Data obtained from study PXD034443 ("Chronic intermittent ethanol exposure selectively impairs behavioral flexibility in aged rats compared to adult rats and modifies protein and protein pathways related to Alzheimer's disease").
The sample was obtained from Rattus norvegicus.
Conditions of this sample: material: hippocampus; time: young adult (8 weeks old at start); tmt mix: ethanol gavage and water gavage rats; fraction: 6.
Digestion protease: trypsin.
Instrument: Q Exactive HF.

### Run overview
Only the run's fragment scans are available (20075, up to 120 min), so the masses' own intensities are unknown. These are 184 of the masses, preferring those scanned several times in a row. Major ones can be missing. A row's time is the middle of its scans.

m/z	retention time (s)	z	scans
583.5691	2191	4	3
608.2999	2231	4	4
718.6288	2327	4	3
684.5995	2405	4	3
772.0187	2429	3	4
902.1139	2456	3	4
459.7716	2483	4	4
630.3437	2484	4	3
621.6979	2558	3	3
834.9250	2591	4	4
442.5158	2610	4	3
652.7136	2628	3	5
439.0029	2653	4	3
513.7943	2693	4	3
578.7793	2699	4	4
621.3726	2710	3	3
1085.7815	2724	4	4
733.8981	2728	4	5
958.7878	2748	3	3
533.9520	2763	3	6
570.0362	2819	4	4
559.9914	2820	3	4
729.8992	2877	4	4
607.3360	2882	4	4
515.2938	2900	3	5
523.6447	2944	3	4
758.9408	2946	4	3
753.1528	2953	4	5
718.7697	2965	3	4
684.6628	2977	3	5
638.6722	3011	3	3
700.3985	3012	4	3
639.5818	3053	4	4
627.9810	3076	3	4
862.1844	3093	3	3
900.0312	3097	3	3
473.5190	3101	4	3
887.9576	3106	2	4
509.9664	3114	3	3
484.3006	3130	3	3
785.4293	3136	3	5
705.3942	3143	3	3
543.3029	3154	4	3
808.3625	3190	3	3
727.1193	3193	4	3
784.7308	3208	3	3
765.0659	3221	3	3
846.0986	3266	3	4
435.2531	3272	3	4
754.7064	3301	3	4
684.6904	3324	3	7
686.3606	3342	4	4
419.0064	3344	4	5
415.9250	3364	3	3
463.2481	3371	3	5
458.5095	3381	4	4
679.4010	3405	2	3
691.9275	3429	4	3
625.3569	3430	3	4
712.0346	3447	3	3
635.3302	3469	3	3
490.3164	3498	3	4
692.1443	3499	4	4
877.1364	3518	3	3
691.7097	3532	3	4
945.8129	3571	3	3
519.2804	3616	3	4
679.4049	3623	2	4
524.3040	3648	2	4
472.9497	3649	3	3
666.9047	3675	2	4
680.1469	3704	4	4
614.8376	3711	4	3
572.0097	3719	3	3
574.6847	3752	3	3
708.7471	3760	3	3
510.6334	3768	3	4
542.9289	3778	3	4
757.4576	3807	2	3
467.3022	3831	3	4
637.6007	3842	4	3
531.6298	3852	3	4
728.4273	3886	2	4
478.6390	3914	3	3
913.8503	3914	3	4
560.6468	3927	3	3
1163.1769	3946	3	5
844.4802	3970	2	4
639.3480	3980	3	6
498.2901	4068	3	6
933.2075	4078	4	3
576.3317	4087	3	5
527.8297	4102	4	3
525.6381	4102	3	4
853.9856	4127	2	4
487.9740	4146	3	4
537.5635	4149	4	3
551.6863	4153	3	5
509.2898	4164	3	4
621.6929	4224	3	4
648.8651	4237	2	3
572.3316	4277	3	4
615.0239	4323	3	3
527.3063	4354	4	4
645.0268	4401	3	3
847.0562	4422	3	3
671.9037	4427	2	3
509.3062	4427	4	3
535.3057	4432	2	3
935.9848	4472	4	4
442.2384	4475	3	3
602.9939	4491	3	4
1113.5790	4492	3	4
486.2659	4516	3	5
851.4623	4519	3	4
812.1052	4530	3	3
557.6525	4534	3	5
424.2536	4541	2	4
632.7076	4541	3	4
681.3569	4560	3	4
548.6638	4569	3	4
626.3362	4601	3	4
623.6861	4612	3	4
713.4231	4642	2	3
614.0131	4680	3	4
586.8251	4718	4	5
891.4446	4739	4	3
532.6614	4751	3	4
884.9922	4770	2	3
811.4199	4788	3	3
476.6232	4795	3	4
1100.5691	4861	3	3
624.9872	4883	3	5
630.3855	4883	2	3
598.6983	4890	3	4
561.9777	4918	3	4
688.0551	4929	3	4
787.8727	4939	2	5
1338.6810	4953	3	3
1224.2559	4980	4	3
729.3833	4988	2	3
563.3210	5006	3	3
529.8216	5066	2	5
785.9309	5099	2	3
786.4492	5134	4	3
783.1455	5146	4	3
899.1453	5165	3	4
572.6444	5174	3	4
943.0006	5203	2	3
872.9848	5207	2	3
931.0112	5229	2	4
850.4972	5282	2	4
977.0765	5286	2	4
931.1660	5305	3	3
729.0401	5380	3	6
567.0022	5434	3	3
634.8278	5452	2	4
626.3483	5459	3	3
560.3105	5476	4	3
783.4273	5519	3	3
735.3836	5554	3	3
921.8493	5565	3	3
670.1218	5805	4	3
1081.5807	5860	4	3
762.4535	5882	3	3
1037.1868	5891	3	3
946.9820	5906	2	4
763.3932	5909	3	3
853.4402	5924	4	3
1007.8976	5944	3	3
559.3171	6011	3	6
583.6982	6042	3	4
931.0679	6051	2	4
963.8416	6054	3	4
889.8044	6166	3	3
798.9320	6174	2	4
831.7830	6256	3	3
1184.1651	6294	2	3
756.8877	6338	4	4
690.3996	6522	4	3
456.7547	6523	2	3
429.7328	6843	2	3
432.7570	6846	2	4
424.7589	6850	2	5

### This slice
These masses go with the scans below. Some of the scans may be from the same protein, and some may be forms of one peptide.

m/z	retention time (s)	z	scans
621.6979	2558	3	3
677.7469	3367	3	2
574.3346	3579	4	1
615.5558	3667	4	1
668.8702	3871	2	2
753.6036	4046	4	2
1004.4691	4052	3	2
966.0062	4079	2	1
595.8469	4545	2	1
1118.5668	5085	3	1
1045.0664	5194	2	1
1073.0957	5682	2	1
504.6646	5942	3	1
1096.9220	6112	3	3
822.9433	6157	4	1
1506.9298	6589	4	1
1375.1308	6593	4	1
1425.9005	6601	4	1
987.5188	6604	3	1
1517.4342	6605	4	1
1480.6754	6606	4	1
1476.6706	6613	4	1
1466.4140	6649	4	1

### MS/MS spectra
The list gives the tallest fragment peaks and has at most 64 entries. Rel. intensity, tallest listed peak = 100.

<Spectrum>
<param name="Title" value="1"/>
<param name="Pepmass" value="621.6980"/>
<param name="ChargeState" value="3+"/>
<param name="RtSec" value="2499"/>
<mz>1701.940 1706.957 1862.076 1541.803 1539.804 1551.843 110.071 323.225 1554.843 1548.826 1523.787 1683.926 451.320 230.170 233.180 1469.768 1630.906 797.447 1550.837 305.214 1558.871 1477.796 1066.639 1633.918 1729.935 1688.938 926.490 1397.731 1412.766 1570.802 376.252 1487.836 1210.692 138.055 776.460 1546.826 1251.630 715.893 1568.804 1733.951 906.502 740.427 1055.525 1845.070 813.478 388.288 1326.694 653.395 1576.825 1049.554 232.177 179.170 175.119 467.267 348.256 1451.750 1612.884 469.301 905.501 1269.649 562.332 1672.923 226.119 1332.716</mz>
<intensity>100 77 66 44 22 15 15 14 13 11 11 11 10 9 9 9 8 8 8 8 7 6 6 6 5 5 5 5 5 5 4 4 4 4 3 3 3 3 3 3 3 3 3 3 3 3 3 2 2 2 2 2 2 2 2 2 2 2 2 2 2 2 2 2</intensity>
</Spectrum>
Leading candidate: [+304.2071]-AK[+304.2071]EEGSW[+15.9949]K[+304.2071]
ID confidence: tentative
Not ruled out: none found
From: Sodium/potassium-transporting ATPase subunit beta-1 (Atp1b1, P07340), if the peptide is right
Fragment assignments: {"451.320": "y1", "653.395": "y2", "740.427": "y3", "797.447": "y4", "926.490": "y5", "1055.525": "y6", "1487.836": "y7", "376.252": "b1", "469.301": "b3²⁺", "1066.639": "b4", "562.332": "b5²⁺", "1210.692": "b6", "1412.766": "b7", "348.256": "a1", "305.214": "whole tag"}

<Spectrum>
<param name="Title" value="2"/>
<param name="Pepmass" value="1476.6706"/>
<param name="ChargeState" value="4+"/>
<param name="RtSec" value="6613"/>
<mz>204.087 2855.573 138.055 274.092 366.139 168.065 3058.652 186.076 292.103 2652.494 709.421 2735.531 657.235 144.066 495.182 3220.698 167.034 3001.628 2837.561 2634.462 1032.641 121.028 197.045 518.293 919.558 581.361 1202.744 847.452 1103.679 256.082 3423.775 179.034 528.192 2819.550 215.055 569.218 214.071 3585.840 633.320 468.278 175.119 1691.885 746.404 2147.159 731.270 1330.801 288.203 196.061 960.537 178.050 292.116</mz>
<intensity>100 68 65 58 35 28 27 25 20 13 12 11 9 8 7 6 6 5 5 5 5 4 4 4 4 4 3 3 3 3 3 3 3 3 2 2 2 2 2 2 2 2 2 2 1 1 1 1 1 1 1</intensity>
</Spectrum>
Leading candidate: [+304.2071]-YLQPLLAVQFTN[+3251.1639]LTLDTEIR
ID confidence: good
Not ruled out: none found
From: Sodium/potassium-transporting ATPase subunit beta-1 (Atp1b1, P07340)
Fragment assignments: {"175.119": "y1", "288.203": "y2", "518.293": "y4", "633.320": "y5", "746.404": "y6", "847.452": "y7", "960.537": "y8", "468.278": "b1", "581.361": "b2", "709.421": "b3", "919.558": "b5", "1032.641": "b6", "1103.679": "b7", "1202.744": "b8", "1330.801": "b9", "138.055": "HexNAc fragment oxonium", "144.066": "HexNAc fragment oxonium", "168.065": "HexNAc-2H2O oxonium", "186.076": "HexNAc-H2O oxonium", "204.087": "HexNAc oxonium", "274.092": "NeuAc-H2O oxonium", "292.103": "NeuAc oxonium", "366.139": "HexHexNAc oxonium", "528.192": "Hex2HexNAc oxonium", "657.235": "HexHexNAcNeuAc oxonium", "1691.885": "Y4²⁺", "2652.494": "Y0", "2855.573": "Y1", "3001.628": "Y1+Fuc", "3058.652": "Y2", "3220.698": "Y3"}

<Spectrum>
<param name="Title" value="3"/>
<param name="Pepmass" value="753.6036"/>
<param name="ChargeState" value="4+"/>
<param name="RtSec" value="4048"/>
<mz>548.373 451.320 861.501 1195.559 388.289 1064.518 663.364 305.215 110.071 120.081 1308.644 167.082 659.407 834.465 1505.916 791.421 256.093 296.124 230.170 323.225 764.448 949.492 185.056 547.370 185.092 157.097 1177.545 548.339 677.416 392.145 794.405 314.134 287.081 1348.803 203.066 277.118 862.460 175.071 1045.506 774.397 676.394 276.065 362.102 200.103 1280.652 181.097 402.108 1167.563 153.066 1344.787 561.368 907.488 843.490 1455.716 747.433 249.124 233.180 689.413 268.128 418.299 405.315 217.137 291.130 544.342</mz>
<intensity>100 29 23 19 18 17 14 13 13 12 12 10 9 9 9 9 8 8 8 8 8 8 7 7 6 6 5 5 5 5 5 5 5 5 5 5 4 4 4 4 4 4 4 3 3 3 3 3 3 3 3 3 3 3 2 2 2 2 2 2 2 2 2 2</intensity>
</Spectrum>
Leading candidate: DSAQK[+304.2071]DDMIFEDC[+57.0215]GSM[+15.9949]PSEPK[+304.2071]
ID confidence: firm
Not ruled out: none found
From: Sodium/potassium-transporting ATPase subunit beta-1 (Atp1b1, P07340)
Fragment assignments: {"451.320": "y1", "548.373": "y2", "677.416": "y3", "764.448": "y4", "861.501": "y5", "203.066": "b2", "834.465": "b5", "949.492": "b6", "1064.518": "b7", "1195.559": "b8", "1308.644": "b9", "1455.716": "b10", "659.407": "y3-H2O", "843.490": "y5-H2O", "185.056": "b2-H2O", "256.093": "b3-H2O", "1177.545": "b8-H2O", "175.071": "a2", "1167.563": "a8", "1280.652": "a9", "157.097": "int PS-CO", "167.082": "int PS-H2O", "185.092": "int PS", "200.103": "int AQ", "249.124": "int FE-CO", "276.065": "int DC[+57.0215]", "277.118": "int FE", "296.124": "int PSE-H2O", "314.134": "int PSE", "362.102": "int DDM", "392.145": "int FED", "548.339": "int K[+304.2071]D", "561.368": "int QK[+304.2071]", "663.364": "int K[+304.2071]DD", "676.394": "int QK[+304.2071]D", "747.433": "int AQK[+304.2071]D", "791.421": "int QK[+304.2071]DD", "794.405": "int K[+304.2071]DDM", "120.081": "immonium F", "305.215": "whole tag"}

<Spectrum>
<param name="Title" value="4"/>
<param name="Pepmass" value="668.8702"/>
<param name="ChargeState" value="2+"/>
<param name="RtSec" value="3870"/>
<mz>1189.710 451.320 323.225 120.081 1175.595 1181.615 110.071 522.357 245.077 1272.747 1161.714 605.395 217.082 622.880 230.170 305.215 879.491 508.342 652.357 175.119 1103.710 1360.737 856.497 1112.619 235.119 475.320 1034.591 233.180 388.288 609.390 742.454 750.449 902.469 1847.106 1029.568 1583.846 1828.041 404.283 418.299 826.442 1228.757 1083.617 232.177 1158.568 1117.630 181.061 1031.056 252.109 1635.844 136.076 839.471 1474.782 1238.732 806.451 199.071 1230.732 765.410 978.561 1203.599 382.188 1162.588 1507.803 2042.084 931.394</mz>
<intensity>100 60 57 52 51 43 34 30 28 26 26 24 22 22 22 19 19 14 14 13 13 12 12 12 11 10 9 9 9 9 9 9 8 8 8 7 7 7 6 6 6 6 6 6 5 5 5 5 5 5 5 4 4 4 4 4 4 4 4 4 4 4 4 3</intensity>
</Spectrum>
Leading candidate: [+304.2071]-TFDPHFLR
ID confidence: good
Not ruled out: none found
From: Myelin-oligodendrocyte glycoprotein (Mog, Q63345)
Fragment assignments: {"175.119": "y1", "765.410": "b4", "902.469": "b5", "652.357": "y5-NH3", "110.071": "immonium H", "120.081": "immonium F", "305.215": "whole tag"}

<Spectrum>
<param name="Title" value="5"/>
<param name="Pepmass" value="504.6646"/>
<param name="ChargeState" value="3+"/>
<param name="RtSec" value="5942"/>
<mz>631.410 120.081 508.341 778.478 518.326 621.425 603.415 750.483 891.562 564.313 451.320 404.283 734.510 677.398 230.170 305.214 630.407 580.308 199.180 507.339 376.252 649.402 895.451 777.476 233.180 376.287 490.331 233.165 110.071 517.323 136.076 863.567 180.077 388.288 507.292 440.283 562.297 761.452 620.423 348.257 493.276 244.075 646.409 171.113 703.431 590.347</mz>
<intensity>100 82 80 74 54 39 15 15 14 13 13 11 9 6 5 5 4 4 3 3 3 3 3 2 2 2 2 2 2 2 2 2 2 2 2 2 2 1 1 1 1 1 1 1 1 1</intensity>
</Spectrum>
Leading candidate: [+304.2071]-VNLFILGK[+304.2071]
ID confidence: firm
Not ruled out: none found
From: Rho GTPase-activating protein 5 (Arhgap5, A6HBI5)
Fragment assignments: {"451.320": "y1", "508.341": "y2", "621.425": "y3", "734.510": "y4", "404.283": "b1", "518.326": "b2", "631.410": "b3", "778.478": "b4", "891.562": "b5", "761.452": "b4-NH3", "376.287": "a1", "490.331": "a2", "603.415": "a3", "750.483": "a4", "863.567": "a5", "171.113": "int LG", "120.081": "immonium F", "305.214": "whole tag"}

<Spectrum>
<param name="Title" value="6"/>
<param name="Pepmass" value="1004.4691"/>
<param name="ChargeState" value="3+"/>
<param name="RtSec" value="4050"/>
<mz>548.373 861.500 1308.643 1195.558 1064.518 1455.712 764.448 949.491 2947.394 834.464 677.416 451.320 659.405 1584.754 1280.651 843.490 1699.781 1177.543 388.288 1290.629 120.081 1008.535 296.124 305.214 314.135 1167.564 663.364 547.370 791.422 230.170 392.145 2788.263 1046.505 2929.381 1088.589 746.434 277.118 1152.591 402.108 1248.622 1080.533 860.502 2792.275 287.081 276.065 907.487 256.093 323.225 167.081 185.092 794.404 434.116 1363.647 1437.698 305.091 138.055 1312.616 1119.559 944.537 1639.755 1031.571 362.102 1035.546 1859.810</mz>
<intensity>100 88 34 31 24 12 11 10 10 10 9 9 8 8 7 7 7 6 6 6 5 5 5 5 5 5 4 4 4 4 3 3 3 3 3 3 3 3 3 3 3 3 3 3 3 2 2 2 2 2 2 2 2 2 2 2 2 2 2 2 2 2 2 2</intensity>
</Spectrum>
The same neutral mass as scan 3, in a different charge state and at about the same time. Recurring here: that scan's b8, b9, b10, y1, y2, y3, y4 and y5.
Leading candidate: DSAQK[+304.2071]DDMIFEDC[+57.0215]GSM[+15.9949]PSEPK[+304.2071]
ID confidence: firm
Not ruled out: none found
From: Sodium/potassium-transporting ATPase subunit beta-1 (Atp1b1, P07340)
Fragment assignments: {"451.320": "y1", "548.373": "y2", "677.416": "y3", "764.448": "y4", "861.500": "y5", "1008.535": "y6", "1152.591": "y8", "1312.616": "y9", "834.464": "b5", "949.491": "b6", "1064.518": "b7", "1195.558": "b8", "1308.643": "b9", "1455.712": "b10", "1584.754": "b11", "1699.781": "b12", "1859.810": "b13", "659.405": "y3-H2O", "746.434": "y4-H2O", "843.490": "y5-H2O", "944.537": "y6-CH4SO", "1031.571": "y7-CH4SO", "1088.589": "y8-CH4SO", "1248.622": "y9-CH4SO", "1363.647": "y10-CH4SO", "1639.755": "y12-CH4SO", "256.093": "b3-H2O", "1046.505": "b7-H2O", "1177.543": "b8-H2O", "1290.629": "b9-H2O", "1437.698": "b10-H2O", "1167.564": "a8", "1280.651": "a9", "167.081": "int PS-H2O", "185.092": "int PS", "276.065": "int DC[+57.0215]", "277.118": "int FE", "287.081": "int C[+57.0215]GS-H2O", "296.124": "int PSE-H2O", "305.091": "int C[+57.0215]GS", "314.135": "int PSE", "362.102": "int DDM", "392.145": "int FED", "663.364": "int K[+304.2071]DD", "791.422": "int QK[+304.2071]DD", "794.404": "int K[+304.2071]DDM", "120.081": "immonium F", "305.214": "whole tag"}

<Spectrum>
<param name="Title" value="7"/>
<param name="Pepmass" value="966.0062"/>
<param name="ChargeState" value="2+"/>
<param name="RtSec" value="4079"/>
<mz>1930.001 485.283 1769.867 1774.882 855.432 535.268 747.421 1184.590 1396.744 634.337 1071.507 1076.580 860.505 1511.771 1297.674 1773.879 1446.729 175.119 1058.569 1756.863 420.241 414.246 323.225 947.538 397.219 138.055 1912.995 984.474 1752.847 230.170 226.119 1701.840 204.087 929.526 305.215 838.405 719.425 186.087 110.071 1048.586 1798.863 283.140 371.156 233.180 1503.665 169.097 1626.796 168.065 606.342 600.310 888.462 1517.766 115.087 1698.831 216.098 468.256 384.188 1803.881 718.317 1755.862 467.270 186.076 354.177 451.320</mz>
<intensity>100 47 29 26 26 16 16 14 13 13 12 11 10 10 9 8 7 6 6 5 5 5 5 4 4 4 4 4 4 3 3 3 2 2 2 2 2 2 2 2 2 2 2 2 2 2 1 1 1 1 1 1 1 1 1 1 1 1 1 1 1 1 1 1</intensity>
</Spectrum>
Leading candidate: [+304.2071]-DDVILSEPSADAPAAR
ID confidence: firm
Not ruled out: none found
From: Integral membrane protein 2B (Itm2b, Q5XIE8)
Fragment assignments: {"175.119": "y1", "414.246": "y4", "485.283": "y5", "600.310": "y6", "855.432": "y9", "984.474": "y10", "1071.507": "y11", "1184.590": "y12", "1297.674": "y13", "1396.744": "y14", "1511.771": "y15", "420.241": "b1", "535.268": "b2", "634.337": "b3", "747.421": "b4", "860.505": "b5", "947.538": "b6", "1076.580": "b7", "1446.729": "b11", "1517.766": "b12", "397.219": "y4-NH3", "468.256": "y5-NH3", "838.405": "y9-NH3", "929.526": "b6-H2O", "1058.569": "b7-H2O", "606.342": "a3", "719.425": "a4", "1048.586": "a7", "169.097": "int AP", "371.156": "int PSAD", "305.215": "whole tag"}

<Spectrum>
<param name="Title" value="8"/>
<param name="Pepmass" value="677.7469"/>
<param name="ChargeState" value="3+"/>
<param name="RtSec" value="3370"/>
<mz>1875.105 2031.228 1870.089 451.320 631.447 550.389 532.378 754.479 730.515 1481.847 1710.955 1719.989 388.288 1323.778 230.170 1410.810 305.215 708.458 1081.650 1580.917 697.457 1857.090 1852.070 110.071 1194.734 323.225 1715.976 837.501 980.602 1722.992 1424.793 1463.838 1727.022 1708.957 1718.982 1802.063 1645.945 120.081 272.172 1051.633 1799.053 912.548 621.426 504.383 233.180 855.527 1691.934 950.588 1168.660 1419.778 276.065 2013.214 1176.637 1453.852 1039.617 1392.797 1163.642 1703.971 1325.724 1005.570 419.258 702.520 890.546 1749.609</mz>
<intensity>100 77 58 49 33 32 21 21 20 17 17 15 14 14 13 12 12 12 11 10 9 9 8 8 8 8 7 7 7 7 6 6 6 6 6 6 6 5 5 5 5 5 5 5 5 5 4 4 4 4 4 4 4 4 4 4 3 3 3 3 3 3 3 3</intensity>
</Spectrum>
Leading candidate: [+304.2071]-NK[+304.2071]ETLESAVK[+304.2071]
ID confidence: firm
Not ruled out: none found
From: Coiled-coil domain-containing protein 91 (Ccdc91, Q6AY97)
Fragment assignments: {"451.320": "y1", "550.389": "y2", "621.426": "y3", "708.458": "y4", "837.501": "y5", "950.588": "y6", "1051.633": "y7", "419.258": "b1", "980.602": "b3", "1081.650": "b4", "1194.734": "b5", "1323.778": "b6", "1410.810": "b7", "1481.847": "b8", "1580.917": "b9", "532.378": "y2-H2O", "1163.642": "y8-NH3", "1392.797": "b7-H2O", "1463.838": "b8-H2O", "1453.852": "a8", "2031.228": "parent", "305.215": "whole tag"}

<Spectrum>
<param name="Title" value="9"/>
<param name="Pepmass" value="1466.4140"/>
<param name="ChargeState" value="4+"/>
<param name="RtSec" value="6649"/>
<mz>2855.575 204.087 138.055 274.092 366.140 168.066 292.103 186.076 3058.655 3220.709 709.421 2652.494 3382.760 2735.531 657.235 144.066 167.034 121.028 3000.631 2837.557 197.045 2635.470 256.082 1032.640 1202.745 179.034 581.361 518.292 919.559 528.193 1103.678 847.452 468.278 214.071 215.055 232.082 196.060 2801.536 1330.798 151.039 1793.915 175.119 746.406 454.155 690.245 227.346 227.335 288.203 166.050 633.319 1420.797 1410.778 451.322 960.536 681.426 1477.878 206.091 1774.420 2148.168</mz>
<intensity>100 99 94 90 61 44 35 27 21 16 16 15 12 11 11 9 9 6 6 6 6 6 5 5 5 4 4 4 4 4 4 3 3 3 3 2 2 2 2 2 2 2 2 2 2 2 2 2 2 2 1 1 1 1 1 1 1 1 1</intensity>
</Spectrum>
Leading candidate: [+304.2071]-YLQPLLAVQFTNLTLDTEIR plus an N-glycan near 3210 Da; its composition is open
ID confidence: good
Not ruled out: none found
From: Sodium/potassium-transporting ATPase subunit beta-1 (Atp1b1, P07340)
Fragment assignments: {"175.119": "y1", "288.203": "y2", "518.292": "y4", "633.319": "y5", "746.406": "y6", "847.452": "y7", "960.536": "y8", "468.278": "b1", "581.361": "b2", "709.421": "b3", "919.559": "b5", "1032.640": "b6", "1103.678": "b7", "1202.745": "b8", "1330.798": "b9", "1477.878": "b10", "681.426": "a3", "138.055": "HexNAc fragment oxonium", "144.066": "HexNAc fragment oxonium", "168.066": "HexNAc-2H2O oxonium", "186.076": "HexNAc-H2O oxonium", "204.087": "HexNAc oxonium", "274.092": "NeuAc-H2O oxonium", "292.103": "NeuAc oxonium", "366.140": "HexHexNAc oxonium", "528.193": "Hex2HexNAc oxonium", "657.235": "HexHexNAcNeuAc oxonium", "2652.494": "Y0", "2855.575": "Y1", "3058.655": "Y2", "3220.709": "Y3", "3382.760": "Y4"}

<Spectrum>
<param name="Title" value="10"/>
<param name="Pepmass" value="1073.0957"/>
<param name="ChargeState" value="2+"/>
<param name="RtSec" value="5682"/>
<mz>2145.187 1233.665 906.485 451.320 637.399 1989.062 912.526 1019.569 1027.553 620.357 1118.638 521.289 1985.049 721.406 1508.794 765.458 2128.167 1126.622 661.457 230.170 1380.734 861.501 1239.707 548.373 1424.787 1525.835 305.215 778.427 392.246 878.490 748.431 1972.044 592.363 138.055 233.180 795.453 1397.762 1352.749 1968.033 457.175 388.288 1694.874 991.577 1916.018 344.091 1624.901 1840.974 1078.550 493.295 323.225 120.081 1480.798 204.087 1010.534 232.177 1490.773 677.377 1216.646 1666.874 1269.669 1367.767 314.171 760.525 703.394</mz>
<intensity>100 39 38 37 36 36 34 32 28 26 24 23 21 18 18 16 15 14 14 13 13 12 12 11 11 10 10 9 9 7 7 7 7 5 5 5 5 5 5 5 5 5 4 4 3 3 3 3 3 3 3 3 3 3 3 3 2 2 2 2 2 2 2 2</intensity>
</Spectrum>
Leading candidate: [+304.2071]-SEVTGQLVDFQWK[+304.2071]
ID confidence: firm
Not ruled out: none found
From: COMM domain-containing protein 6 (Commd6, D4A8E7)
Fragment assignments: {"451.320": "y1", "637.399": "y2", "765.458": "y3", "912.526": "y4", "1027.553": "y5", "1126.622": "y6", "1239.707": "y7", "1367.767": "y8", "1424.787": "y9", "1525.835": "y10", "1624.901": "y11", "392.246": "b1", "521.289": "b2", "620.357": "b3", "721.406": "b4", "778.427": "b5", "906.485": "b6", "1019.569": "b7", "1118.638": "b8", "1233.665": "b9", "1380.734": "b10", "1508.794": "b11", "1694.874": "b12", "748.431": "y3-NH3", "1010.534": "y5-NH3", "703.394": "b4-H2O", "1216.646": "b9-NH3", "1490.773": "b11-H2O", "493.295": "a2", "592.363": "a3", "878.490": "a6", "991.577": "a7", "1480.798": "a11", "1666.874": "a12", "2145.187": "parent", "120.081": "immonium F", "305.215": "whole tag"}

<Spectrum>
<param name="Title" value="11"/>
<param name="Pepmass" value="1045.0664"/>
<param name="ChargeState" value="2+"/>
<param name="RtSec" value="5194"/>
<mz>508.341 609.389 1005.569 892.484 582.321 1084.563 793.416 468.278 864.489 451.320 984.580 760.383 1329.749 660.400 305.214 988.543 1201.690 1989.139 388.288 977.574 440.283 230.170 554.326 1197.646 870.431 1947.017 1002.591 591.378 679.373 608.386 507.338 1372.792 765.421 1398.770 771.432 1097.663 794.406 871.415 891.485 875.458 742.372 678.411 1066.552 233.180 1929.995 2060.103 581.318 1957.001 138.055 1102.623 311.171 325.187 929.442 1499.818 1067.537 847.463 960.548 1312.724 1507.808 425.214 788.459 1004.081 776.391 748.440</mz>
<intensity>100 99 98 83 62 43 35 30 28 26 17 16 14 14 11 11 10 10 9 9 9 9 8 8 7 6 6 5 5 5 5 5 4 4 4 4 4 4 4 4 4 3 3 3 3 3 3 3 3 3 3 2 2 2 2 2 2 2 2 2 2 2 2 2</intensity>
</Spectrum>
Leading candidate: [+304.2071]-YNPNVLPVQC[+47.9847]TGK[+304.2071]
ID confidence: good
Not ruled out: none found
From: Sodium/potassium-transporting ATPase subunit beta-1 (Atp1b1, P07340)
Fragment assignments: {"451.320": "y1", "508.341": "y2", "609.389": "y3", "760.383": "y4", "1084.563": "y7", "1197.646": "y8", "1507.808": "y11", "468.278": "b1", "582.321": "b2", "679.373": "b3", "793.416": "b4", "892.484": "b5", "1005.569": "b6", "1102.623": "b7", "1201.690": "b8", "1329.749": "b9", "591.378": "y3-H2O", "742.372": "y4-H2O", "870.431": "y5-H2O", "871.415": "y5-NH3", "1066.552": "y7-H2O", "1067.537": "y7-NH3", "776.391": "b4-NH3", "875.458": "b5-NH3", "988.543": "b6-NH3", "1312.724": "b9-NH3", "440.283": "a1", "554.326": "a2", "765.421": "a4", "864.489": "a5", "977.574": "a6", "311.171": "int PNV", "325.187": "int PVQ", "425.214": "int NPNV", "305.214": "whole tag"}

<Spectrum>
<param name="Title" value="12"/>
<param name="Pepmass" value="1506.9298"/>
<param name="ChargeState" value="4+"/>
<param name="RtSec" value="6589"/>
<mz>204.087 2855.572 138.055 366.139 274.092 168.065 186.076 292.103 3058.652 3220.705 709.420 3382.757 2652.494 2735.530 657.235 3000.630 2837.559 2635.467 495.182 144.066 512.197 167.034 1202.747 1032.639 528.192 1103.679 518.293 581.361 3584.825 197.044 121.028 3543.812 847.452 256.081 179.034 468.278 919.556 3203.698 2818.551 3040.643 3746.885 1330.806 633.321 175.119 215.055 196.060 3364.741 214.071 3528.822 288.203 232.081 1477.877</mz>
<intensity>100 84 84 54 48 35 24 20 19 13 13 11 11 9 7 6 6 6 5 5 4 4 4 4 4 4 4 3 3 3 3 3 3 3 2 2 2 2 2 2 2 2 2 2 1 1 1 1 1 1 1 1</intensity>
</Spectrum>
Leading candidate: [+304.2071]-YLQPLLAVQFTN[+3372.1902]LTLDTEIR
ID confidence: good
Not ruled out: none found
From: Sodium/potassium-transporting ATPase subunit beta-1 (Atp1b1, P07340)
Fragment assignments: {"175.119": "y1", "288.203": "y2", "518.293": "y4", "633.321": "y5", "847.452": "y7", "468.278": "b1", "581.361": "b2", "709.420": "b3", "919.556": "b5", "1032.639": "b6", "1103.679": "b7", "1202.747": "b8", "1330.806": "b9", "1477.877": "b10", "138.055": "HexNAc fragment oxonium", "144.066": "HexNAc fragment oxonium", "168.065": "HexNAc-2H2O oxonium", "186.076": "HexNAc-H2O oxonium", "204.087": "HexNAc oxonium", "274.092": "NeuAc-H2O oxonium", "292.103": "NeuAc oxonium", "366.139": "HexHexNAc oxonium", "512.197": "HexHexNAcFuc oxonium", "528.192": "Hex2HexNAc oxonium", "657.235": "HexHexNAcNeuAc oxonium", "2652.494": "Y0", "2855.572": "Y1", "3058.652": "Y2", "3220.705": "Y3", "3382.757": "Y4"}

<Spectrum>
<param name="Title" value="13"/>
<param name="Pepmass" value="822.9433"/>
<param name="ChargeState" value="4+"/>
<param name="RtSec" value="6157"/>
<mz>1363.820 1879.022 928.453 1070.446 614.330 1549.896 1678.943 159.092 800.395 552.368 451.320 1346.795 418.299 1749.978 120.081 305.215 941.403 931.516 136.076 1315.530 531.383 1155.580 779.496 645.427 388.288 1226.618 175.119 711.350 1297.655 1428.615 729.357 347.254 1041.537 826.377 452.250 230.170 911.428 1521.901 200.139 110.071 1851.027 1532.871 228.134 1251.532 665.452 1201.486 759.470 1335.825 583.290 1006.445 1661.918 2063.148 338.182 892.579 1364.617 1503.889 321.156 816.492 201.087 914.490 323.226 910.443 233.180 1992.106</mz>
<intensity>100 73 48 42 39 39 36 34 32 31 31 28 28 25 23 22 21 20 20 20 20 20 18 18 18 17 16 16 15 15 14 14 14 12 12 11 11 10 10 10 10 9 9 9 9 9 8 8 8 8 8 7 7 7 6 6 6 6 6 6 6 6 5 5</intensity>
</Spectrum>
Leading candidate: [+304.2071]-LLNNGDK[+304.2071]WEAEIAANIQADYLYR
ID confidence: firm
Not ruled out: none found
From: NADH dehydrogenase [ubiquinone] iron-sulfur protein 8, mitochondrial (Ndufs8, A0A8I6AL00)
Fragment assignments: {"175.119": "y1", "338.182": "y2", "614.330": "y4", "729.357": "y5", "800.395": "y6", "928.453": "y7", "1041.537": "y8", "1155.580": "y9", "1226.618": "y10", "1297.655": "y11", "418.299": "b1", "531.383": "b2", "645.427": "b3", "759.470": "b4", "816.492": "b5", "931.516": "b6", "1363.820": "b7", "1549.896": "b8", "1678.943": "b9", "1749.978": "b10", "1879.022": "b11", "1992.106": "b12", "2063.148": "b13", "321.156": "y2-NH3", "711.350": "y5-H2O", "910.443": "y7-H2O", "911.428": "y7-NH3", "914.490": "b6-NH3", "1346.795": "b7-NH3", "1532.871": "b8-NH3", "1661.918": "b9-NH3", "1335.825": "a7", "1521.901": "a8", "1851.027": "a11", "200.139": "int LN-CO", "201.087": "int EA", "228.134": "int LN", "136.076": "immonium Y", "159.092": "immonium W", "305.215": "whole tag"}

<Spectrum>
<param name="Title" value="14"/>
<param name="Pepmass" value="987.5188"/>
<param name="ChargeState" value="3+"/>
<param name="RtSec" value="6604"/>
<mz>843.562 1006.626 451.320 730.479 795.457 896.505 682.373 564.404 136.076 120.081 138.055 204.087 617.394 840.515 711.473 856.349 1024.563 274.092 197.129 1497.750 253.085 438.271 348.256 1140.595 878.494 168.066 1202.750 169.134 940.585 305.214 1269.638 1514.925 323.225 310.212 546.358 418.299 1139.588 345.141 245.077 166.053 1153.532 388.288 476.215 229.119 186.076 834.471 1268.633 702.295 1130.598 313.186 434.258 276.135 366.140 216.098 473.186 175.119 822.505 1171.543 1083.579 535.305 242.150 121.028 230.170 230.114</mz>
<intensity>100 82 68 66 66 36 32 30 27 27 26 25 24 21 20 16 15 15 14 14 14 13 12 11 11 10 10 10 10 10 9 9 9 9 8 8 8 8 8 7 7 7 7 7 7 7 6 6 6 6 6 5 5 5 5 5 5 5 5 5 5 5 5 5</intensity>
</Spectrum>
Leading candidate: [+304.2071]-LQALIYPVLQALDFNTPSYQQSM[+15.9949]
ID confidence: firm
Not ruled out: none found
From: Neutral cholesterol ester hydrolase 1 (Nceh1, B2GV54)
Fragment assignments: {"166.053": "y1", "253.085": "y2", "856.349": "y7", "418.299": "b1", "546.358": "b2", "617.394": "b3", "730.479": "b4", "843.562": "b5", "1006.626": "b6", "1202.750": "b8", "1514.925": "b11", "310.212": "int PVL", "313.186": "int QAL", "438.271": "int PVLQ", "476.215": "int PSYQ", "120.081": "immonium F", "136.076": "immonium Y", "305.214": "whole tag"}

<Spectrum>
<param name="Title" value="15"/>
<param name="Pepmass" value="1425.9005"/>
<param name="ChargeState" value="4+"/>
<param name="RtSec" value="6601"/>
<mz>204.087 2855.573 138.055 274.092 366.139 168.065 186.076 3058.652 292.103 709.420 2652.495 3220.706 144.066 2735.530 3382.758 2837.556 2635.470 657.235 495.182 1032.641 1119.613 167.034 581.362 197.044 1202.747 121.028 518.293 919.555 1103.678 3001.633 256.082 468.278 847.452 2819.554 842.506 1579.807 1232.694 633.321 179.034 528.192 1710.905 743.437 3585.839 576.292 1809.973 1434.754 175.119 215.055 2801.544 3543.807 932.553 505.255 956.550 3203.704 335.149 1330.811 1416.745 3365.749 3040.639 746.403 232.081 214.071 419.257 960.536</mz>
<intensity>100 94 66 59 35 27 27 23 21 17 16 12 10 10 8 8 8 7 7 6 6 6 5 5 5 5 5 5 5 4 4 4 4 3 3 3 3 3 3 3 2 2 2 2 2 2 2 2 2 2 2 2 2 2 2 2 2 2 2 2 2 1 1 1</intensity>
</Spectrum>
Leading candidate: [+304.2071]-YLQPLLAVQFTN[+3048.0845]LTLDTEIR
ID confidence: good
Not ruled out: none found
From: Sodium/potassium-transporting ATPase subunit beta-1 (Atp1b1, P07340)
Fragment assignments: {"175.119": "y1", "518.293": "y4", "633.321": "y5", "746.403": "y6", "847.452": "y7", "960.536": "y8", "468.278": "b1", "581.362": "b2", "709.420": "b3", "919.555": "b5", "1032.641": "b6", "1103.678": "b7", "1202.747": "b8", "1330.811": "b9", "138.055": "HexNAc fragment oxonium", "144.066": "HexNAc fragment oxonium", "168.065": "HexNAc-2H2O oxonium", "186.076": "HexNAc-H2O oxonium", "204.087": "HexNAc oxonium", "274.092": "NeuAc-H2O oxonium", "292.103": "NeuAc oxonium", "366.139": "HexHexNAc oxonium", "528.192": "Hex2HexNAc oxonium", "657.235": "HexHexNAcNeuAc oxonium", "2652.495": "Y0", "2855.573": "Y1", "3001.633": "Y1+Fuc", "3058.652": "Y2", "3220.706": "Y3", "3382.758": "Y4"}

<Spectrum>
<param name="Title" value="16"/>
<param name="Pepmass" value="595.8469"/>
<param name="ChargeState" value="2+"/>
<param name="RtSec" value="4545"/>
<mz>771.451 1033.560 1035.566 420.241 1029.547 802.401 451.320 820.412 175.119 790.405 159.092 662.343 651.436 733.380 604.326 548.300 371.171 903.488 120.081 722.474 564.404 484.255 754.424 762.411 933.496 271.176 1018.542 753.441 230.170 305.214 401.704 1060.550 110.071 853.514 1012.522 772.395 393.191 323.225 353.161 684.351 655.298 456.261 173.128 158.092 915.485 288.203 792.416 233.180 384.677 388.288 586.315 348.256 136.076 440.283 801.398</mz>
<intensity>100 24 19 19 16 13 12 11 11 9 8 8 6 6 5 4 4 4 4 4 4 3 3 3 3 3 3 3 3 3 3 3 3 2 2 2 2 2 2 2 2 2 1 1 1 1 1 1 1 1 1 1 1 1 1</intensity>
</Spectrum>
Leading candidate: [+304.2071]-DPSWIIR
ID confidence: firm
Not ruled out: none found
From: Presequence protease, mitochondrial (Pitrm1, A0A0G2K6D5)
Fragment assignments: {"175.119": "y1", "288.203": "y2", "771.451": "y6", "420.241": "b1", "604.326": "b3", "790.405": "b4", "903.488": "b5", "158.092": "y1-NH3", "271.176": "y2-NH3", "753.441": "y6-H2O", "754.424": "y6-NH3", "586.315": "b3-H2O", "772.395": "b4-H2O", "762.411": "a4", "353.161": "int PSW-H2O", "371.171": "int PSW", "484.255": "int PSWI", "159.092": "immonium W", "305.214": "whole tag"}

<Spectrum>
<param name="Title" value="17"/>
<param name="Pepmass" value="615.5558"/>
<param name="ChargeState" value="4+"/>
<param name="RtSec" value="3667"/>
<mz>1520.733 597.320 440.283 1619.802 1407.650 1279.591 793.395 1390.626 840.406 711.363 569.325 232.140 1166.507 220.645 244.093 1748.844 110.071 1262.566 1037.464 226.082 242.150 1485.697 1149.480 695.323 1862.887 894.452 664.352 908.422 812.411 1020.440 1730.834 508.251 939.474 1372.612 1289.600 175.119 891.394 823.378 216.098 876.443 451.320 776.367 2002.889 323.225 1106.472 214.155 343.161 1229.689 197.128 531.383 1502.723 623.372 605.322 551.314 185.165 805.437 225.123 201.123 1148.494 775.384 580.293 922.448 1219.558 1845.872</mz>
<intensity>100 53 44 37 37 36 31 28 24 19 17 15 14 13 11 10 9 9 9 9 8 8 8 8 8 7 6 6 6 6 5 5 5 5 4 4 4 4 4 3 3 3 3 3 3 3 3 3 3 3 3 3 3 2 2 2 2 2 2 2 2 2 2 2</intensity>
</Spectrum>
Leading candidate: [+304.2071]-YENEVLQLEEDERFEGR
ID confidence: firm
Not ruled out: none found
From: Sodium channel regulatory subunit beta-1 (Scn1b, Q00954)
Fragment assignments: {"175.119": "y1", "232.140": "y2", "508.251": "y4", "664.352": "y5", "793.395": "y6", "908.422": "y7", "1037.464": "y8", "1166.507": "y9", "1279.591": "y10", "1407.650": "y11", "1520.733": "y12", "1619.802": "y13", "1748.844": "y14", "1862.887": "y15", "597.320": "b2", "711.363": "b3", "840.406": "b4", "939.474": "b5", "775.384": "y6-H2O", "776.367": "y6-NH3", "891.394": "y7-NH3", "1020.440": "y8-NH3", "1148.494": "y9-H2O", "1149.480": "y9-NH3", "1262.566": "y10-NH3", "1390.626": "y11-NH3", "695.323": "y11-H2O²⁺", "1502.723": "y12-H2O", "1730.834": "y14-H2O", "1845.872": "y15-NH3", "823.378": "b4-NH3", "922.448": "b5-NH3", "440.283": "a1", "569.325": "a2", "812.411": "a4", "214.155": "int LQ-CO", "216.098": "int EN-CO", "226.082": "int EN-H2O", "242.150": "int LQ", "244.093": "int EN", "343.161": "int NEV"}

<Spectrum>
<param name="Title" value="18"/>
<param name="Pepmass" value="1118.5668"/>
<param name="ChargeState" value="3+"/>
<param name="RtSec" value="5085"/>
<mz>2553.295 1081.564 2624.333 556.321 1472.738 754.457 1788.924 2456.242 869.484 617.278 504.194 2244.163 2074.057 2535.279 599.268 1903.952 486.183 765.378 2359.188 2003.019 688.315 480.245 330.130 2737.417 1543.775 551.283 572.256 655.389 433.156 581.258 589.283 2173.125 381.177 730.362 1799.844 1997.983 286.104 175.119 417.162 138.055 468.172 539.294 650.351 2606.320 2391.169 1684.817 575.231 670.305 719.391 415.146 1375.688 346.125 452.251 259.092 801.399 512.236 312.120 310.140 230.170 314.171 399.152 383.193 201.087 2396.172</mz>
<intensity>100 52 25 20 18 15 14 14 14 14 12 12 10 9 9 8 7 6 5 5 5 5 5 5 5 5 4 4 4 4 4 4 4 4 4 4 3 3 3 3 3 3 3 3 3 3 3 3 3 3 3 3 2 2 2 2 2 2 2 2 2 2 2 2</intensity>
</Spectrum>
Leading candidate: SSEEALIAPPDAVAVDC[+57.0215]K[+304.2071]DPDDVVPVGQR
ID confidence: firm
Not ruled out: none found
From: Integral membrane protein 2B (Itm2b, Q5XIE8)
Fragment assignments: {"175.119": "y1", "556.321": "y5", "655.389": "y6", "754.457": "y7", "869.484": "y8", "1081.564": "y10", "1788.924": "y13", "1903.952": "y14", "2003.019": "y15", "2074.057": "y16", "2173.125": "y17", "2244.163": "y18", "2359.188": "y19", "2456.242": "y20", "2553.295": "y21", "2624.333": "y22", "2737.417": "y23", "433.156": "b4", "504.194": "b5", "617.278": "b6", "730.362": "b7", "801.399": "b8", "539.294": "y5-NH3", "2535.279": "y21-H2O", "2606.320": "y22-H2O", "286.104": "b3-H2O", "415.146": "b4-H2O", "486.183": "b5-H2O", "599.268": "b6-H2O", "589.283": "a6", "201.087": "int EA", "259.092": "int EE", "310.140": "int PPD", "312.120": "int EEA-H2O", "314.171": "int EAL", "330.130": "int EEA", "346.125": "int SEE", "381.177": "int APPD", "383.193": "int PDAV", "417.162": "int SEEA", "480.245": "int PPDAV", "551.283": "int PPDAVA"}

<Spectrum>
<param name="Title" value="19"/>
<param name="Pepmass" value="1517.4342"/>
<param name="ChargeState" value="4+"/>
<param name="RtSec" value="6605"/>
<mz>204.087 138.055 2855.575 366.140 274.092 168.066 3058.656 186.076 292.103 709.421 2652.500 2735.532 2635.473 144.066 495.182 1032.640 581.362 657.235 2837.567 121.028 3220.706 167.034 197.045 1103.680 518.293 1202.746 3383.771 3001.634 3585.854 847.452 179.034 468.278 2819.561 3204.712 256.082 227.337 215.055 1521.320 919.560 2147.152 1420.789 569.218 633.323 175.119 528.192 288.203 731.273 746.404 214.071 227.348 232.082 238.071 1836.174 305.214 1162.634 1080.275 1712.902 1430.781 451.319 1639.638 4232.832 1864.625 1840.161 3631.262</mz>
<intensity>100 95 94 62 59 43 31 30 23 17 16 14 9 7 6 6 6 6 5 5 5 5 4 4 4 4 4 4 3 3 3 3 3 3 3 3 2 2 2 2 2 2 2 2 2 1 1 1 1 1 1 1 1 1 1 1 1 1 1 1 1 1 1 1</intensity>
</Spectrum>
Leading candidate: [+304.2071]-YLQPLLAVQFTN[+3413.2167]LTLDTEIR at M+1
ID confidence: good
Not ruled out: none found
From: Sodium/potassium-transporting ATPase subunit beta-1 (Atp1b1, P07340)
Fragment assignments: {"175.119": "y1", "288.203": "y2", "518.293": "y4", "633.323": "y5", "746.404": "y6", "847.452": "y7", "468.278": "b1", "581.362": "b2", "709.421": "b3", "919.560": "b5", "1032.640": "b6", "1103.680": "b7", "1202.746": "b8", "138.055": "HexNAc fragment oxonium", "144.066": "HexNAc fragment oxonium", "168.066": "HexNAc-2H2O oxonium", "186.076": "HexNAc-H2O oxonium", "204.087": "HexNAc oxonium", "274.092": "NeuAc-H2O oxonium", "292.103": "NeuAc oxonium", "366.140": "HexHexNAc oxonium", "528.192": "Hex2HexNAc oxonium", "657.235": "HexHexNAcNeuAc oxonium", "2652.500": "Y0", "2855.575": "Y1", "3001.634": "Y1+Fuc", "3058.656": "Y2", "3204.712": "Y2+Fuc", "3220.706": "Y3", "305.214": "whole tag"}

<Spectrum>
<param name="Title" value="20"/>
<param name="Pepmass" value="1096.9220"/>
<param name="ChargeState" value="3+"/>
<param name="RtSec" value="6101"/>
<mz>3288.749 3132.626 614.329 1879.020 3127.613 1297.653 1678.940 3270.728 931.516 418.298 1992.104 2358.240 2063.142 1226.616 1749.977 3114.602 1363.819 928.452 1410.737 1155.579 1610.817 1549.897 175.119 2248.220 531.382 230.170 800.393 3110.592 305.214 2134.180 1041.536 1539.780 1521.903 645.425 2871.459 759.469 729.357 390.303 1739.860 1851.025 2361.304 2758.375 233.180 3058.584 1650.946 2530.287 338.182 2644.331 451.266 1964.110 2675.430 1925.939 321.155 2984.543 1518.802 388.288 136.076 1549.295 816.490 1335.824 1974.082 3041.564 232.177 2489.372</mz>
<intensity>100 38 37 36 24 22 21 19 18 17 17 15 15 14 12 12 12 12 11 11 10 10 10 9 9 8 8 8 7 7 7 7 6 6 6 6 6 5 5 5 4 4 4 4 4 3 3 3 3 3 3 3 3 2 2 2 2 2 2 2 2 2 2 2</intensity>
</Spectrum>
The same neutral mass as scan 13, at another charge. Shared peaks include scan 13's y4, y5, y6, y7, y8, y9, y10 and y11.
Leading candidate: [+304.2071]-LLNNGDK[+304.2071]WEAEIAANIQADYLYR
ID confidence: firm
Not ruled out: none found
From: NADH dehydrogenase [ubiquinone] iron-sulfur protein 8, mitochondrial (Ndufs8, A0A8I6AL00)
Fragment assignments: {"175.119": "y1", "338.182": "y2", "451.266": "y3", "614.329": "y4", "729.357": "y5", "800.393": "y6", "928.452": "y7", "1041.536": "y8", "1155.579": "y9", "1226.616": "y10", "1297.653": "y11", "1410.737": "y12", "1539.780": "y13", "1610.817": "y14", "1739.860": "y15", "1925.939": "y16", "2358.240": "y17", "2530.287": "y19", "2644.331": "y20", "2758.375": "y21", "2871.459": "y22", "418.298": "b1", "531.382": "b2", "645.425": "b3", "759.469": "b4", "816.490": "b5", "931.516": "b6", "1363.819": "b7", "1549.897": "b8", "1678.940": "b9", "1749.977": "b10", "1879.020": "b11", "1992.104": "b12", "2063.142": "b13", "2134.180": "b14", "2248.220": "b15", "2361.304": "b16", "2489.372": "b17", "2675.430": "b19", "321.155": "y2-NH3", "1974.082": "b12-H2O", "390.303": "a1", "1335.824": "a7", "1521.903": "a8", "1650.946": "a9", "1851.025": "a11", "1964.110": "a12", "3288.749": "parent", "136.076": "immonium Y", "305.214": "whole tag"}

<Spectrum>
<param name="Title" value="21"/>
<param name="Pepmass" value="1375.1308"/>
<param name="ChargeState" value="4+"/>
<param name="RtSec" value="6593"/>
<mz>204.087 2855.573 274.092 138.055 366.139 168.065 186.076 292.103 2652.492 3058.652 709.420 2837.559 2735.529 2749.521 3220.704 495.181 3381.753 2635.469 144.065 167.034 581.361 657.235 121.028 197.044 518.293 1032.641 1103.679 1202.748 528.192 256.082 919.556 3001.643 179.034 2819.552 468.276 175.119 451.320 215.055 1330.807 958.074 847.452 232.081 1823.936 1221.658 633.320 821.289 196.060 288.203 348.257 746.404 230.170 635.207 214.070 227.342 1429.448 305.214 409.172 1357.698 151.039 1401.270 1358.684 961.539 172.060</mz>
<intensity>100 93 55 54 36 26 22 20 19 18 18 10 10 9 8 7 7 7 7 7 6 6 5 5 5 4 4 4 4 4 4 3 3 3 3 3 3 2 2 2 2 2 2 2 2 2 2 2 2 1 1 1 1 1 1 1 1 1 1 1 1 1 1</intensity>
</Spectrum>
Leading candidate: [+304.2071]-YLQPLLAVQFTN[+2845.0051]LTLDTEIR
ID confidence: good
Not ruled out: none found
From: Sodium/potassium-transporting ATPase subunit beta-1 (Atp1b1, P07340)
Fragment assignments: {"175.119": "y1", "288.203": "y2", "518.293": "y4", "633.320": "y5", "746.404": "y6", "847.452": "y7", "468.276": "b1", "581.361": "b2", "709.420": "b3", "919.556": "b5", "1032.641": "b6", "1103.679": "b7", "1202.748": "b8", "1330.807": "b9", "138.055": "HexNAc fragment oxonium", "144.065": "HexNAc fragment oxonium", "168.065": "HexNAc-2H2O oxonium", "186.076": "HexNAc-H2O oxonium", "204.087": "HexNAc oxonium", "274.092": "NeuAc-H2O oxonium", "292.103": "NeuAc oxonium", "366.139": "HexHexNAc oxonium", "528.192": "Hex2HexNAc oxonium", "657.235": "HexHexNAcNeuAc oxonium", "2652.492": "Y0", "2855.573": "Y1", "3001.643": "Y1+Fuc", "3058.652": "Y2", "3220.704": "Y3", "305.214": "whole tag"}

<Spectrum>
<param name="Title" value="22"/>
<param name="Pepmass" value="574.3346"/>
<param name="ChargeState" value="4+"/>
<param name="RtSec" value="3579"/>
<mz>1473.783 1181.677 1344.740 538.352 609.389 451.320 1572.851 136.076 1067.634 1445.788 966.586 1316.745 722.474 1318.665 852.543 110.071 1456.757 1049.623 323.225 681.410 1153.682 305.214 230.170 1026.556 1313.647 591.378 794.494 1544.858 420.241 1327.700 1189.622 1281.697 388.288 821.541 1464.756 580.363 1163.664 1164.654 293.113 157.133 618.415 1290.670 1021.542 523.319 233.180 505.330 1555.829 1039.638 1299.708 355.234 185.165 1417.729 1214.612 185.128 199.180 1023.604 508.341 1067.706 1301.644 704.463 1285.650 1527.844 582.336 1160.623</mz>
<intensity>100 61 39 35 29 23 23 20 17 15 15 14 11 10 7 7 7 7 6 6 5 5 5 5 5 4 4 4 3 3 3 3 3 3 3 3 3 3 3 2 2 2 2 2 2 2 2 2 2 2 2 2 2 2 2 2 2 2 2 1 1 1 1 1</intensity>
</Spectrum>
Leading candidate: [+304.2071]-DK[+304.2071]NTNYEVLASK[+304.2071]
ID confidence: firm
Not ruled out: none found
From: Diacylglycerol kinase (Dgke, A0A096UWG9)
Fragment assignments: {"451.320": "y1", "538.352": "y2", "609.389": "y3", "722.474": "y4", "821.541": "y5", "420.241": "b1", "852.543": "b2", "966.586": "b3", "1067.634": "b4", "1181.677": "b5", "1344.740": "b6", "1473.783": "b7", "1572.851": "b8", "591.378": "y3-H2O", "704.463": "y4-H2O", "1049.623": "b4-H2O", "1163.664": "b5-H2O", "1164.654": "b5-NH3", "582.336": "b5-H2O²⁺", "1456.757": "b7-NH3", "1555.829": "b8-NH3", "1039.638": "a4", "1153.682": "a5", "1316.745": "a6", "1445.788": "a7", "1544.858": "a8", "157.133": "int LA-CO", "185.128": "int LA", "293.113": "int YE", "136.076": "immonium Y", "305.214": "whole tag"}

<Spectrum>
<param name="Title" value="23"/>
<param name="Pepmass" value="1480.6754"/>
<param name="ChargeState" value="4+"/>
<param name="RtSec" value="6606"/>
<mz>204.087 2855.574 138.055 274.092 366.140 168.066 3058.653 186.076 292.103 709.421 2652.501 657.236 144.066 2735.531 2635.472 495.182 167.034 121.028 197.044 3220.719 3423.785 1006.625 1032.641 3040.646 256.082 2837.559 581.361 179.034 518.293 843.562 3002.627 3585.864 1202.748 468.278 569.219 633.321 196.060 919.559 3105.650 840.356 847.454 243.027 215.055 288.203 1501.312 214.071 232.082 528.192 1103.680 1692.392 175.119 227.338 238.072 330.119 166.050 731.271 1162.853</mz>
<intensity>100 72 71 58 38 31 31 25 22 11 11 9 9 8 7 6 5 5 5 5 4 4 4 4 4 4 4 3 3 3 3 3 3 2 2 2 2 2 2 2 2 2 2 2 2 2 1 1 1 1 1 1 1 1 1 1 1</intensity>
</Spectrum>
Leading candidate: [+304.2071]-YLQPLLAVQFTNLTLDTEIR with an N-glycan of about 3267 Da, composition not settled
ID confidence: good
Not ruled out: none found
From: Sodium/potassium-transporting ATPase subunit beta-1 (Atp1b1, P07340)
Fragment assignments: {"175.119": "y1", "288.203": "y2", "518.293": "y4", "633.321": "y5", "847.454": "y7", "468.278": "b1", "581.361": "b2", "709.421": "b3", "919.559": "b5", "1032.641": "b6", "1103.680": "b7", "1202.748": "b8", "138.055": "HexNAc fragment oxonium", "144.066": "HexNAc fragment oxonium", "168.066": "HexNAc-2H2O oxonium", "186.076": "HexNAc-H2O oxonium", "204.087": "HexNAc oxonium", "274.092": "NeuAc-H2O oxonium", "292.103": "NeuAc oxonium", "366.140": "HexHexNAc oxonium", "528.192": "Hex2HexNAc oxonium", "657.236": "HexHexNAcNeuAc oxonium", "2652.501": "Y0", "2855.574": "Y1", "3058.653": "Y2", "3220.719": "Y3"}

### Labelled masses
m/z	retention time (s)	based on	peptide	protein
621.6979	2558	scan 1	[+304.2071]-AK[+304.2071]EEGSW[+15.9949]K[+304.2071] (only a guess)	Atp1b1, if the peptide is right
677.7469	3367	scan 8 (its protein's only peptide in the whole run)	[+304.2071]-NK[+304.2071]ETLESAVK[+304.2071]	Ccdc91 (rests on one peptide)
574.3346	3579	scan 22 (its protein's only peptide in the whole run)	[+304.2071]-DK[+304.2071]NTNYEVLASK[+304.2071]	Dgke (rests on one peptide)
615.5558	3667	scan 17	[+304.2071]-YENEVLQLEEDERFEGR	Scn1b
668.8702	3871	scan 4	[+304.2071]-TFDPHFLR	Mog
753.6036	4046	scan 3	DSAQK[+304.2071]DDMIFEDC[+57.0215]GSM[+15.9949]PSEPK[+304.2071]	Atp1b1
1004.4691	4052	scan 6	DSAQK[+304.2071]DDMIFEDC[+57.0215]GSM[+15.9949]PSEPK[+304.2071]	Atp1b1
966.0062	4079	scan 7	[+304.2071]-DDVILSEPSADAPAAR	Itm2b
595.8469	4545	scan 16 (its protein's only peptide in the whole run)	[+304.2071]-DPSWIIR	Pitrm1 (rests on one peptide)
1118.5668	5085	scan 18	SSEEALIAPPDAVAVDC[+57.0215]K[+304.2071]DPDDVVPVGQR	Itm2b
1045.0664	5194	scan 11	[+304.2071]-YNPNVLPVQC[+47.9847]TGK[+304.2071]	Atp1b1
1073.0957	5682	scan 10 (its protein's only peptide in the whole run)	[+304.2071]-SEVTGQLVDFQWK[+304.2071]	Commd6 (rests on one peptide)
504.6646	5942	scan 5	[+304.2071]-VNLFILGK[+304.2071]	Arhgap5
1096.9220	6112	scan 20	[+304.2071]-LLNNGDK[+304.2071]WEAEIAANIQADYLYR	Ndufs8
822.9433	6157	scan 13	[+304.2071]-LLNNGDK[+304.2071]WEAEIAANIQADYLYR	Ndufs8
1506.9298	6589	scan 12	[+304.2071]-YLQPLLAVQFTN[+3372.1902]LTLDTEIR	Atp1b1
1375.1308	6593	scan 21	[+304.2071]-YLQPLLAVQFTN[+2845.0051]LTLDTEIR	Atp1b1
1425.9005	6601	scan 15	[+304.2071]-YLQPLLAVQFTN[+3048.0845]LTLDTEIR	Atp1b1
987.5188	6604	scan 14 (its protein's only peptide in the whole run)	[+304.2071]-LQALIYPVLQALDFNTPSYQQSM[+15.9949]	Nceh1 (rests on one peptide)
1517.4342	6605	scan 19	[+304.2071]-YLQPLLAVQFTN[+3413.2167]LTLDTEIR at M+1	Atp1b1
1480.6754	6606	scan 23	[+304.2071]-YLQPLLAVQFTNLTLDTEIR with an N-glycan of about 3267 Da, composition not settled	Atp1b1
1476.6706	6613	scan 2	[+304.2071]-YLQPLLAVQFTN[+3251.1639]LTLDTEIR	Atp1b1
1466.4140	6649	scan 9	[+304.2071]-YLQPLLAVQFTNLTLDTEIR carrying about 3210 Da of N-glycan of unsettled composition	Atp1b1

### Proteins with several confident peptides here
- Scans 2, 3, 6, 9, 11, 12, 15, 19, 21 and 23: 3 peptides of Sodium/potassium-transporting ATPase subunit beta-1 (Atp1b1, P07340). These scans cover residues 114-134, 205-217 and 255-274 of its 304 residues. Scan 1 may belong here too.
- Scans 7 and 18: 2 peptides of Integral membrane protein 2B (Itm2b, Q5XIE8). These scans cover residues 22-50 and 96-111 of its 266 residues.